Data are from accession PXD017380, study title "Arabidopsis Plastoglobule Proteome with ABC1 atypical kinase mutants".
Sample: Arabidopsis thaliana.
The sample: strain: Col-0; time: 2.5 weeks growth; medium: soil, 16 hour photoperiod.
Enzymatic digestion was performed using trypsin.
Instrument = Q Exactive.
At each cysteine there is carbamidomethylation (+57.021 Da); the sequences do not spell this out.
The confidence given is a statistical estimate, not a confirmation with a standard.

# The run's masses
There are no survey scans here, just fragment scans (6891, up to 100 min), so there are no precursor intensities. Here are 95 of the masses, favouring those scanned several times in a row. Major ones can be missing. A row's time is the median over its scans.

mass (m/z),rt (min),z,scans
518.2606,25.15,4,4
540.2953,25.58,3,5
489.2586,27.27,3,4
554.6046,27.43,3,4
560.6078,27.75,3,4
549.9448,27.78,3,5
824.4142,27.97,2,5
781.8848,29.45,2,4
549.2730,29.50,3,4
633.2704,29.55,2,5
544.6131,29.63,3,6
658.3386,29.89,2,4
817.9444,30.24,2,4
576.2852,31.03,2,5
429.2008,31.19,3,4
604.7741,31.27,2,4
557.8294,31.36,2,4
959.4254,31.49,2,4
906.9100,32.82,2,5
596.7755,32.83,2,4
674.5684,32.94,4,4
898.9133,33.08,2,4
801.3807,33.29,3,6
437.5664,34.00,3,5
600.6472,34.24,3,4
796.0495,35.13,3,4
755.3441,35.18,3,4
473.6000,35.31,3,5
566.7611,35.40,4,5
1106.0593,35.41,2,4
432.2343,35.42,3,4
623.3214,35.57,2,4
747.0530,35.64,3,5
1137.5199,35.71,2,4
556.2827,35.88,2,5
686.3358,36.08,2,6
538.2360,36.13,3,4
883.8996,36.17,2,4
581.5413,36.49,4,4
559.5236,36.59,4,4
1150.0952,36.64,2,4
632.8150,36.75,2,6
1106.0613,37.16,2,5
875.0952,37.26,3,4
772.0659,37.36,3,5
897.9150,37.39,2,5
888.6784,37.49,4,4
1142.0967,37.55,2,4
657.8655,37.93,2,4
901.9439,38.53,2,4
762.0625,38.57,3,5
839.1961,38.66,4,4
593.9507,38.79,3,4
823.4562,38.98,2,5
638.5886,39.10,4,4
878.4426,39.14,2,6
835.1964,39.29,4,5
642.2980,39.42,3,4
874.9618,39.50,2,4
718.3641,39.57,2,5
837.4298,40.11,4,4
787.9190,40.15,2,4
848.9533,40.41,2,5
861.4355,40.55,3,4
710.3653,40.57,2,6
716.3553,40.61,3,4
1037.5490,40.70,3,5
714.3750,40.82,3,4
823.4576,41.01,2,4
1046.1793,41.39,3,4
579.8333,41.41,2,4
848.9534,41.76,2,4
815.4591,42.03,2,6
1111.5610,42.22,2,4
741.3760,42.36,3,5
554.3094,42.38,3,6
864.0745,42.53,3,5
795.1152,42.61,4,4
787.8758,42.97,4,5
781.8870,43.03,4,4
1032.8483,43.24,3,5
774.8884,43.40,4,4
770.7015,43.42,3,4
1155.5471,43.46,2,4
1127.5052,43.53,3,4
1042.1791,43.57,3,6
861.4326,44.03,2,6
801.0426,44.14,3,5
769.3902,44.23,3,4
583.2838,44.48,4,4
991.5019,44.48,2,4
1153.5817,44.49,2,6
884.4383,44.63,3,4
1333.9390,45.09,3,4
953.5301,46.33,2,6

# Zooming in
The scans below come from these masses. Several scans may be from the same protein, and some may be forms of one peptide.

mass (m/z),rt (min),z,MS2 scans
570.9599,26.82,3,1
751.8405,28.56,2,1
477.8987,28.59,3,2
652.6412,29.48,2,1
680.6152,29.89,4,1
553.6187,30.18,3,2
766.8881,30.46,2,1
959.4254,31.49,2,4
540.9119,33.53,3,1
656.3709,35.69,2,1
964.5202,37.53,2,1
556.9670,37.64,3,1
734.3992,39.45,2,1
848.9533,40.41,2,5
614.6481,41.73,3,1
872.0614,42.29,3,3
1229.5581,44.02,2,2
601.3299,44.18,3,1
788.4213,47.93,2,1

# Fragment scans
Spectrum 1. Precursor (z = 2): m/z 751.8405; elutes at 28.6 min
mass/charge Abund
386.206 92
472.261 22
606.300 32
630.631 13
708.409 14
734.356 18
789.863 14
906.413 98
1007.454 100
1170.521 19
Peak assignments: 606.300 = y6; 734.356 = y7; 906.413 = y9; 1007.454 = y10; 1170.521 = y11
Proposed sequence: FANYTGDQGYPGGR
Est. probability: 0.90
From: Chlorophyll a-b binding protein, chloroplastic (AN1_LOCUS1714, A0A654EA44)

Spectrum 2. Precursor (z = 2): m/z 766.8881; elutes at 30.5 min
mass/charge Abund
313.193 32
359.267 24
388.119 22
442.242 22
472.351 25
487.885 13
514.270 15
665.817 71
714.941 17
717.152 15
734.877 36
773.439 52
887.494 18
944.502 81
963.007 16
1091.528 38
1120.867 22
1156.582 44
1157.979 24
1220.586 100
Peak assignments: 359.267 = y3; 472.351 = y4; 773.439 = y7; 887.494 = y8; 944.502 = y9; 1091.528 = y10; 1220.586 = y11; 313.193 = b3; 1156.582 = y11-64; 665.817 = y12-18(2+)
Proposed sequence: ALQEM[Oxidation]GNGEDLLVK
Est. probability: 0.99
From: hypothetical protein (AT9943_LOCUS1391, A0A7G2DTK3)

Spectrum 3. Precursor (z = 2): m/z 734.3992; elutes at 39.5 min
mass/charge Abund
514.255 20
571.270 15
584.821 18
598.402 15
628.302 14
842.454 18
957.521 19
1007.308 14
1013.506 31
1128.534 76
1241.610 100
Peak assignments: 628.302 = y5; 842.454 = y7; 1013.506 = y9; 1128.534 = y10; 1241.610 = y11
Proposed sequence: LLLDGNTLNYFGK
Est. probability: 0.90
From: Chlorophyll a-b binding protein CP26, chloroplastic (LHCB5, Q9XF89)

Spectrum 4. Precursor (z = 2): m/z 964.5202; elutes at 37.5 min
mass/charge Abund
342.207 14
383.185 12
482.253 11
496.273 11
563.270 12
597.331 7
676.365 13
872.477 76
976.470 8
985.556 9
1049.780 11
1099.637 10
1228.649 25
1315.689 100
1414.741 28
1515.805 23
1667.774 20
Peak assignments: 563.270 = y5; 676.365 = y6; 872.477 = y8; 985.556 = y9; 1228.649 = y11; 1315.689 = y12; 1414.741 = y13; 1515.805 = y14; 342.207 = b3; 496.273 = b5-18; 597.331 = PVLATD internal
Proposed sequence: ILDATVSENLPVLATDEK
Est. probability: 0.90
From: UPF0603 protein At1g54780, chloroplastic (At1g54780, Q9ZVL6)

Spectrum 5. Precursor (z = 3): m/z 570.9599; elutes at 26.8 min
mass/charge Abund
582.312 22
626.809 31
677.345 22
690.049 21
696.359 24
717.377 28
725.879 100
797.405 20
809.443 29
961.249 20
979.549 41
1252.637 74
Peak assignments: 582.312 = y5; 696.359 = y6; 809.443 = y7; 979.549 = y9; 1252.637 = y12; 677.345 = y13(2+); 725.879 = y14(2+); 717.377 = y14-17(2+)
Proposed sequence: IM[Oxidation]PTGSEGILNHGNVR
Est. probability: 0.90
From: 1-acyl-sn-glycerol-3-phosphate acyltransferase LPAT1, chloroplastic (LPAT1, Q8GXU8)

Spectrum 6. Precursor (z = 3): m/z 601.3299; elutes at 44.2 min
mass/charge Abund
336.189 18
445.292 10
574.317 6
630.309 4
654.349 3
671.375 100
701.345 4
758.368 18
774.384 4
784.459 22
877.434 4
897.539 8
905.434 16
Peak assignments: 574.317 = y5; 671.375 = y6; 336.189 = y6(2+); 784.459 = y7; 897.539 = y8; 630.309 = b6; 701.345 = b7; 758.368 = b8; 905.434 = b9; 654.349 = y6-17
Proposed sequence: WAMLGAAGFIIPEALNK
Est. probability: 0.90
From: Chlorophyll a-b binding protein CP26, chloroplastic (LHCB5, Q9XF89)

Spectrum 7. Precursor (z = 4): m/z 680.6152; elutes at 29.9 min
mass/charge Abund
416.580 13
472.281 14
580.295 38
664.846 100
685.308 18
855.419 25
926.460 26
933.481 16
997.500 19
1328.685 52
Peak assignments: 472.281 = y4; 1328.685 = y12; 664.846 = y12(2+); 685.308 = b7; 855.419 = b9; 926.460 = b10; 997.500 = b11
Proposed sequence: KPEDGSAVAAAPVVVPPPVEEAHPVEK
Est. probability: 0.60
Other contenders: another sequence or form [0.40]
From: Dehydrin ERD14 (ERD14, P42763), if the peptide is right

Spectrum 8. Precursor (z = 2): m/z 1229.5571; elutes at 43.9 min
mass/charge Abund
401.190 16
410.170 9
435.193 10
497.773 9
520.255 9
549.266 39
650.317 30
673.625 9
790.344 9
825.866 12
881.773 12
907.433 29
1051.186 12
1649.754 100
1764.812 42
Peak assignments: 549.266 = y4; 650.317 = y5; 907.433 = y7; 1649.754 = y14; 401.190 = b3; 435.193 = y3-17; 410.170 = DFF internal
Proposed sequence: WVDFFNPDSQSVEWATPW[Dioxidation]SK
Est. probability: 0.35
Other contenders: another sequence or form [0.65]
From: Chlorophyll a-b binding protein, chloroplastic (AN1_LOCUS1714, A0A654EA44), if the peptide is right

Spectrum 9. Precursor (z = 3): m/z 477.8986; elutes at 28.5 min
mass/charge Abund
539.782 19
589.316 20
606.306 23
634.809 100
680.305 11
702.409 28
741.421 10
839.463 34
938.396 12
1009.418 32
Peak assignments: 589.316 = y5; 702.409 = y6; 839.463 = y7; 606.306 = y10(2+); 634.809 = y11(2+); 539.782 = y9-18(2+)
Proposed sequence: YGDEQHLEEALK
Est. probability: 0.90
From: APE1 (AXX17_At5g36010, A0A384KYJ2)

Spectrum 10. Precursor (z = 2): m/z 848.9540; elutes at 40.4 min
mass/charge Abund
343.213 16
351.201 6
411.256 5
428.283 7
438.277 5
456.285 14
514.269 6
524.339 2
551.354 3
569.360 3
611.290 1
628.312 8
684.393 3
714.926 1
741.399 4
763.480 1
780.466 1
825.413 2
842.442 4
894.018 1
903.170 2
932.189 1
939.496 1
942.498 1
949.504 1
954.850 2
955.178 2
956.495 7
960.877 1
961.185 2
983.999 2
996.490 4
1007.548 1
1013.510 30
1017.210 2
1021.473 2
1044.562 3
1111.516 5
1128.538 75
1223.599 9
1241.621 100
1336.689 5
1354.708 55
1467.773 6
Against scan 3, this peptide measures about 229.11 Da heavier. The peaks in common include scan 3's y5, y7, y9, y10 and y11.
Peak assignments: 351.201 = y3; 514.269 = y4; 628.312 = y5; 741.399 = y6; 842.442 = y7; 1013.510 = y9; 1128.538 = y10; 1241.621 = y11; 1354.708 = y12; 1467.773 = y13; 456.285 = b5; 569.360 = b6; 684.393 = b7; 956.495 = b10; 611.290 = y5-17; 825.413 = y7-17; 996.490 = y9-17; 1111.516 = y10-17; 1223.599 = y11-18; 1336.689 = y12-18; 438.277 = b5-18; 551.354 = b6-18; 939.496 = b10-17
Proposed sequence: TGALLLDGNTLNYFGK
Est. probability: 0.99
From: Chlorophyll a-b binding protein CP26, chloroplastic (LHCB5, Q9XF89)

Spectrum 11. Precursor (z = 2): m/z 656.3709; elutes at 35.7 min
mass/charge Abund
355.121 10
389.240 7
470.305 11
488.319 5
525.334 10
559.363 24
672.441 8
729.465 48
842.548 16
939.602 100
Peak assignments: 488.319 = y4; 559.363 = y5; 672.441 = y6; 729.465 = y7; 842.548 = y8; 939.602 = y9; 470.305 = y9(2+); 525.334 = y10-18(2+)
Proposed sequence: EDQPLGIAVTLR
Est. probability: 0.99
From: Large ribosomal subunit protein uL5c (RPL5, O04603)

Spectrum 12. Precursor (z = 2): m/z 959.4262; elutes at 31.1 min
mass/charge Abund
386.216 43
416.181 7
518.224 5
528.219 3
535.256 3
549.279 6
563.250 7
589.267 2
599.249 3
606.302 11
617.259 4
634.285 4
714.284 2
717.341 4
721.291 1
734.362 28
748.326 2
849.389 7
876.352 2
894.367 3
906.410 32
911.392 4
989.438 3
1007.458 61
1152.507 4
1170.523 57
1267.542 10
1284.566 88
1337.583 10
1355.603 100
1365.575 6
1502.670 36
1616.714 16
Relative to scan 1, the neutral mass is about 415.17 Da heavier. The peaks in common include scan 1's y6, y7, y9, y10 and y11.
Peak assignments: 386.216 = y4; 549.279 = y5; 606.302 = y6; 734.362 = y7; 849.389 = y8; 906.410 = y9; 1007.458 = y10; 1170.523 = y11; 1284.566 = y12; 1355.603 = y13; 1502.670 = y14; 1616.714 = y15; 416.181 = b4; 563.250 = b5; 634.285 = b6; 748.326 = b7; 911.392 = b8; 717.341 = y7-17; 989.438 = y10-18; 1152.507 = y11-18; 1267.542 = y12-17; 1337.583 = y13-18; 617.259 = b6-17; 894.367 = b8-17; 535.256 = a5
Proposed sequence: TAENFANYTGDQGYPGGR
Est. probability: 0.99
From: Chlorophyll a-b binding protein, chloroplastic (AN1_LOCUS1714, A0A654EA44)

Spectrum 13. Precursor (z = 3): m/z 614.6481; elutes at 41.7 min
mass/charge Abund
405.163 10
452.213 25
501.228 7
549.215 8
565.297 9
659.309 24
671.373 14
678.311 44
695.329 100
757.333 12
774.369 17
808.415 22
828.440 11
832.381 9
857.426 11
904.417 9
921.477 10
Peak assignments: 695.329 = y6; 808.415 = y7; 828.440 = y16(2+); 405.163 = b3; 774.369 = b8; 678.311 = y6-17; 921.477 = precursor(2+)
Proposed sequence: WAM[Oxidation]LGAAGFIIPEALNK plus an aluminium ion in place of three protons (+23.958 Da), site not determined
Est. probability: 0.25
Other contenders: W[Oxidation]AMLGAAGFIIPEALNK with an aluminium ion in place of three protons (+23.958 Da) (unlocalised) [0.10]; another sequence or form [0.65]
The fragments leave the site open.
From: Chlorophyll a-b binding protein CP26, chloroplastic (LHCB5, Q9XF89), if the peptide is right

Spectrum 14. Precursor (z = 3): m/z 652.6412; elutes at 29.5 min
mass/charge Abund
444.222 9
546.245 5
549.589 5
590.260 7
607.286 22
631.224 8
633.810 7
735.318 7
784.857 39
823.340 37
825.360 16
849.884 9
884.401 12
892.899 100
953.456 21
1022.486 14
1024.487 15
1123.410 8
Peak assignments: 444.222 = y4; 607.286 = y5; 825.360 = y6; 953.456 = y7; 1024.487 = y8; 633.810 = y10(2+); 849.884 = y14(2+); 590.260 = y5-17; 884.401 = y15-18(2+)
Proposed sequence: AVSETSDELAKW[Dioxidation]YGPDR
Est. probability: 0.40
Other contenders: another sequence or form [0.60]
From: Chlorophyll a-b binding protein CP26, chloroplastic (LHCB5, Q9XF89), if the peptide is right

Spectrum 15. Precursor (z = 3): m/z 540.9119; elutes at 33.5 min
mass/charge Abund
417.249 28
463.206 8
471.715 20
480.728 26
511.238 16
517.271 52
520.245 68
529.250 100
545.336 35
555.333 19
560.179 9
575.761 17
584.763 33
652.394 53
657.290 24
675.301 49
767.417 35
Peak assignments: 417.249 = y3; 545.336 = y4; 480.728 = y7(2+); 529.250 = y8(2+); 675.301 = y10(2+); 471.715 = y7-18(2+); 520.245 = y8-18(2+); 584.763 = y9-18(2+)
Proposed sequence: DGVYEPDFEKLER plus an aluminium ion in place of three protons (+23.958 Da), site not determined
Est. probability: 0.40
Other contenders: another sequence or form [0.60]
From: Chlorophyll a-b binding protein, chloroplastic (AN1_LOCUS1714, A0A654EA44), if the peptide is right

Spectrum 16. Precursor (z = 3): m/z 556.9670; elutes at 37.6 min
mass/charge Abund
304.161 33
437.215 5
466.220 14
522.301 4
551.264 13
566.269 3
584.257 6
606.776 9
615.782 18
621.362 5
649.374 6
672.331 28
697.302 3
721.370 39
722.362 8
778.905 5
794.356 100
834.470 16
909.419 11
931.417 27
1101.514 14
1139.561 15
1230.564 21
Peak assignments: 304.161 = y2; 697.302 = y5; 794.356 = y6; 931.417 = y7; 1101.514 = y9; 551.264 = y9(2+); 1230.564 = y10; 615.782 = y10(2+); 672.331 = y11(2+); 606.776 = y10-18(2+); 437.215 = EGLH internal
Proposed sequence: ILVIEGLHPMFDER
Est. probability: 0.99
From: Phosphoribulokinase, chloroplastic (At1g32060, P25697)

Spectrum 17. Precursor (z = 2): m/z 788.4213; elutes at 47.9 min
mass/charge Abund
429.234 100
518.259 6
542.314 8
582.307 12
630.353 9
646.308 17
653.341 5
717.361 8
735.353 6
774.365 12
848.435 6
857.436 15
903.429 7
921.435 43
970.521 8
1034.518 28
Peak assignments: 429.234 = y4; 542.314 = y5; 646.308 = b6; 774.365 = b8; 921.435 = b9; 1034.518 = b10; 582.307 = b6-64; 653.341 = b7-64; 857.436 = b9-64; 903.429 = b9-18; 970.521 = b10-64
Proposed sequence: WAM[Oxidation]LGAAGFIIPEAL
Est. probability: 0.55
Other contenders: W[Oxidation]AMLGAAGFIIPEAL [0.30]
The fragments leave the site open.
From: Chlorophyll a-b binding protein CP26, chloroplastic (LHCB5, Q9XF89)

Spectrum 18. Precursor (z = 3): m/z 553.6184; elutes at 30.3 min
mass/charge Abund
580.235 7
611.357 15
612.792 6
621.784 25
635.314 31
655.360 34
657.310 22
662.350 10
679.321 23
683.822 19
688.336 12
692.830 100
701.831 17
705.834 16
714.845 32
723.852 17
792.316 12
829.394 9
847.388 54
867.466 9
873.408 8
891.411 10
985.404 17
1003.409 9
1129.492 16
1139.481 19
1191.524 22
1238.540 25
Peak assignments: 891.411 = y9; 1191.524 = y12; 688.336 = y14(2+); 723.852 = y15(2+); 873.408 = y9-18; 679.321 = y14-18(2+); 714.845 = y15-18(2+)
Proposed sequence: LVAAIDGQPDPGGPTVK, carrying an aluminium ion in place of three protons (+23.958 Da) at an undetermined site
Est. probability: 0.40
Other contenders: another sequence or form [0.60]
From: UPF0603 protein At1g54780, chloroplastic (At1g54780, Q9ZVL6), if the peptide is right

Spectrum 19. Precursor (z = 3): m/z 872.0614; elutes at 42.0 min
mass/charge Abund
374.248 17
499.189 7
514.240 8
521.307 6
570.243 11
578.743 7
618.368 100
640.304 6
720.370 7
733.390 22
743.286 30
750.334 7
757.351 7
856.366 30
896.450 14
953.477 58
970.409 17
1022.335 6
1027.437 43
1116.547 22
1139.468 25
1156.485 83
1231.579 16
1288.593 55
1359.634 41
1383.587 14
Peak assignments: 521.307 = y5; 618.368 = y6; 733.390 = y7; 896.450 = y8; 953.477 = y9; 1116.547 = y10; 1231.579 = y11; 1288.593 = y12; 1359.634 = y13; 743.286 = b6; 856.366 = b7; 970.409 = b8; 1027.437 = b9; 1156.485 = b10; 1383.587 = b13; 1139.468 = b10-17
Proposed sequence: SEIPEYLNGEVAGDYGYDPFGLGK with an aluminium ion in place of three protons (+23.958 Da) (unlocalised)
Est. probability: 0.90
From: Chlorophyll a-b binding protein CP26, chloroplastic (LHCB5, Q9XF89)

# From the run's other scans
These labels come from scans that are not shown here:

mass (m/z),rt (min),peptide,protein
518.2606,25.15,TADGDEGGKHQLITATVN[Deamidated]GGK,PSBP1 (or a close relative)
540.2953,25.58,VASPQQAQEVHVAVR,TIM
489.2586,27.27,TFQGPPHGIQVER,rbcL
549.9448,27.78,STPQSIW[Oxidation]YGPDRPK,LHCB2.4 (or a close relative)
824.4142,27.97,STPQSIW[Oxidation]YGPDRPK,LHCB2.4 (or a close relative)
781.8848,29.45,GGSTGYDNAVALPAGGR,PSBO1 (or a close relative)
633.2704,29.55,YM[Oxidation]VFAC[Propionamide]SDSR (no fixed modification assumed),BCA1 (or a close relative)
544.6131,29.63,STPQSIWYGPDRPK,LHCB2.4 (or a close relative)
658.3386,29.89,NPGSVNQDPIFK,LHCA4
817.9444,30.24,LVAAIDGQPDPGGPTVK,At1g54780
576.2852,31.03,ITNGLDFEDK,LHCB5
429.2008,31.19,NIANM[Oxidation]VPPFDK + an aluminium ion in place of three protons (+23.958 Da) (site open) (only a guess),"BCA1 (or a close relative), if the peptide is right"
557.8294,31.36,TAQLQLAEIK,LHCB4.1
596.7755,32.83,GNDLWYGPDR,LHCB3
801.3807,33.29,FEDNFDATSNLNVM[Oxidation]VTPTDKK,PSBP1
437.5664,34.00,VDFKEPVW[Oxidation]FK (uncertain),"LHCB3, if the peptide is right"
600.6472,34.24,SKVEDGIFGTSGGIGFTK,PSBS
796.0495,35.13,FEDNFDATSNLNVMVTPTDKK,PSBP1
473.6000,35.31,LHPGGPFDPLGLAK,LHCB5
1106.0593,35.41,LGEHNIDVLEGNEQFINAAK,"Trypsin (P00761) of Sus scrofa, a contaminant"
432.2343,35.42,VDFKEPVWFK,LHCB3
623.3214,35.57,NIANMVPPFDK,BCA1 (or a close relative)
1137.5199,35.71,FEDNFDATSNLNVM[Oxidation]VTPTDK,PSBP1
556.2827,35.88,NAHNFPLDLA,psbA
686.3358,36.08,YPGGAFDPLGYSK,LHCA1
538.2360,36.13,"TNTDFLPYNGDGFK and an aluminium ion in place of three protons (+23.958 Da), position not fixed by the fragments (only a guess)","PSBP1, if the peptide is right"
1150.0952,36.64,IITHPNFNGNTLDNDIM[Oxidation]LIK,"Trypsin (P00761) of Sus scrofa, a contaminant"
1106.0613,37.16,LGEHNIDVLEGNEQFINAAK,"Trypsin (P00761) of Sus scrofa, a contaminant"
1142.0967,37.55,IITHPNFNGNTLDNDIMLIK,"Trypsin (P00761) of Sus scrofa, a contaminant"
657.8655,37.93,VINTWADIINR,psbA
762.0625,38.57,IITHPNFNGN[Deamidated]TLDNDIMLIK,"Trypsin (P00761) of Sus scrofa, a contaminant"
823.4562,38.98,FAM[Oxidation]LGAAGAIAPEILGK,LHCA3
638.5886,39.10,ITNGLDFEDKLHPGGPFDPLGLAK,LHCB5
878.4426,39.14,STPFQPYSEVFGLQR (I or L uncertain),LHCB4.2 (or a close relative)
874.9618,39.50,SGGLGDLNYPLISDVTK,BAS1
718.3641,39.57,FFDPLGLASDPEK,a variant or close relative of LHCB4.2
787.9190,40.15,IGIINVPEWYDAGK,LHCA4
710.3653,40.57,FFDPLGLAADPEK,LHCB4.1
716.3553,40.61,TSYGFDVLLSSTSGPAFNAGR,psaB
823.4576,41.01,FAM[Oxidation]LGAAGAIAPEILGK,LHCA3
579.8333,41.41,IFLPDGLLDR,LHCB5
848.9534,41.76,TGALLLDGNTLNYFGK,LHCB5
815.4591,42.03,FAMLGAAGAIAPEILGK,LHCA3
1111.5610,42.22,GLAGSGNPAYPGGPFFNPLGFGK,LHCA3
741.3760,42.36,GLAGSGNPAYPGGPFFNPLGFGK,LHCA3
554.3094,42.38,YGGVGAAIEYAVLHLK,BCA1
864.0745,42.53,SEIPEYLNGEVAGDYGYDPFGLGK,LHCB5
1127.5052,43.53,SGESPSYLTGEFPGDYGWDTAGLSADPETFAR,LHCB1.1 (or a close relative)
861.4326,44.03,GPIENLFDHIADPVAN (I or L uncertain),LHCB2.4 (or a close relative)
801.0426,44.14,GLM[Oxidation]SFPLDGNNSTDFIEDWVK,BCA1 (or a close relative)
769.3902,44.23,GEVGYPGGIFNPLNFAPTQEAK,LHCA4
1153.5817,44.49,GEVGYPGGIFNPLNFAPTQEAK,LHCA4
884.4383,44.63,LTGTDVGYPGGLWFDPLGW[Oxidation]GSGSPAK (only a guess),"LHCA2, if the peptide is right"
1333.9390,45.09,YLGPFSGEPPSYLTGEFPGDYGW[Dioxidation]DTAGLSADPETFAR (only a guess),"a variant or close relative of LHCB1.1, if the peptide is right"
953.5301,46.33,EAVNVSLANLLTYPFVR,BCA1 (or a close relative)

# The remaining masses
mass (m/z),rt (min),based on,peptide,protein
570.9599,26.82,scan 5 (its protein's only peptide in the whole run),IM[Oxidation]PTGSEGILNHGNVR,LPAT1 (rests on one peptide)
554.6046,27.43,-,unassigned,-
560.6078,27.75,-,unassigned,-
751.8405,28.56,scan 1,FANYTGDQGYPGGR,"Chlorophyll a-b binding protein, chloroplastic (A0A654EA44)"
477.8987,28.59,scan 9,YGDEQHLEEALK,APE1 (A0A384KYJ2)
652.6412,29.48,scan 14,AVSETSDELAKW[Dioxidation]YGPDR (only a guess),"LHCB5, if the peptide is right"
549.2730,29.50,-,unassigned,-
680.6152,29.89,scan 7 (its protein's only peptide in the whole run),KPEDGSAVAAAPVVVPPPVEEAHPVEK (uncertain),"ERD14, if the peptide is right (rests on one peptide)"
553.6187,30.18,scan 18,"LVAAIDGQPDPGGPTVK and an aluminium ion in place of three protons (+23.958 Da), position not fixed by the fragments (only a guess)","At1g54780, if the peptide is right"
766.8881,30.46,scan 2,ALQEM[Oxidation]GNGEDLLVK,hypothetical protein (A0A7G2DTK3)
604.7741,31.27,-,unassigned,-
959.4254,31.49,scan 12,TAENFANYTGDQGYPGGR,"Chlorophyll a-b binding protein, chloroplastic (A0A654EA44)"
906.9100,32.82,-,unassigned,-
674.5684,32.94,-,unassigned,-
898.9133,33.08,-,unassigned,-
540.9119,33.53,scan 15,"DGVYEPDFEKLER plus an aluminium ion in place of three protons (+23.958 Da), site not determined (only a guess)","Chlorophyll a-b binding protein, chloroplastic (A0A654EA44), if the peptide is right"
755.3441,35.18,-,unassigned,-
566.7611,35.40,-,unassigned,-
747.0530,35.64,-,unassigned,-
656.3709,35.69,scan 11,EDQPLGIAVTLR,RPL5
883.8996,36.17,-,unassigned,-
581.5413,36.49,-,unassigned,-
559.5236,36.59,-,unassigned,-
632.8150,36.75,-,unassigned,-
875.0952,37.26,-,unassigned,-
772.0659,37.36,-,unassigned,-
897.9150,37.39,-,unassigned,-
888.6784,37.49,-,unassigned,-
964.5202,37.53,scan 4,ILDATVSENLPVLATDEK,At1g54780
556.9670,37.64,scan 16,ILVIEGLHPMFDER,At1g32060
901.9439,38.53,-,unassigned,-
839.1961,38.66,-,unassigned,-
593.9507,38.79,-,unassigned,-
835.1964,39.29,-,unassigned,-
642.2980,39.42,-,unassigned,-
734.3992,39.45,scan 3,LLLDGNTLNYFGK,LHCB5
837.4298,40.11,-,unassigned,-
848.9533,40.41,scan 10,TGALLLDGNTLNYFGK,LHCB5
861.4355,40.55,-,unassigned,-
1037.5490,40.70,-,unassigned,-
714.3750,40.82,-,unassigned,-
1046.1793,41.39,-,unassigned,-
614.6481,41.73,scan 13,WAM[Oxidation]LGAAGFIIPEALNK with an aluminium ion in place of three protons (+23.958 Da); the site is not settled (only a guess),"LHCB5, if the peptide is right"
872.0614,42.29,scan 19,SEIPEYLNGEVAGDYGYDPFGLGK with an aluminium ion in place of three protons (+23.958 Da) (unlocalised),LHCB5
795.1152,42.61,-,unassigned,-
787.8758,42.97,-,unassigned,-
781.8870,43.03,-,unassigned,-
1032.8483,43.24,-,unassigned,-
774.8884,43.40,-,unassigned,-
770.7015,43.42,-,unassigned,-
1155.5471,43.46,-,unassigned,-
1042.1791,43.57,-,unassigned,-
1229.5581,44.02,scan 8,WVDFFNPDSQSVEWATPW[Dioxidation]SK (only a guess),"Chlorophyll a-b binding protein, chloroplastic (A0A654EA44), if the peptide is right"
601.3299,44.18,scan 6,WAMLGAAGFIIPEALNK,LHCB5
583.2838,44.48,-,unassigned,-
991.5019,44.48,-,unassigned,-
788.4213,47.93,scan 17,WAM[Oxidation]LGAAGFIIPEAL (site uncertain),LHCB5

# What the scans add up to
- Scans 1 and 12: 2 peptides of Chlorophyll a-b binding protein, chloroplastic (AN1_LOCUS1714, A0A654EA44). These scans cover residues 181-198 of its 258 residues. Scans 8 and 15 may belong here too.
- Scans 3, 6, 10, 17 and 19: 5 peptides of Chlorophyll a-b binding protein CP26, chloroplastic (LHCB5, Q9XF89). These scans cover residues 79-102, 120-136 and 150-165 of its 280 residues. Scans 13 and 14 may belong here too.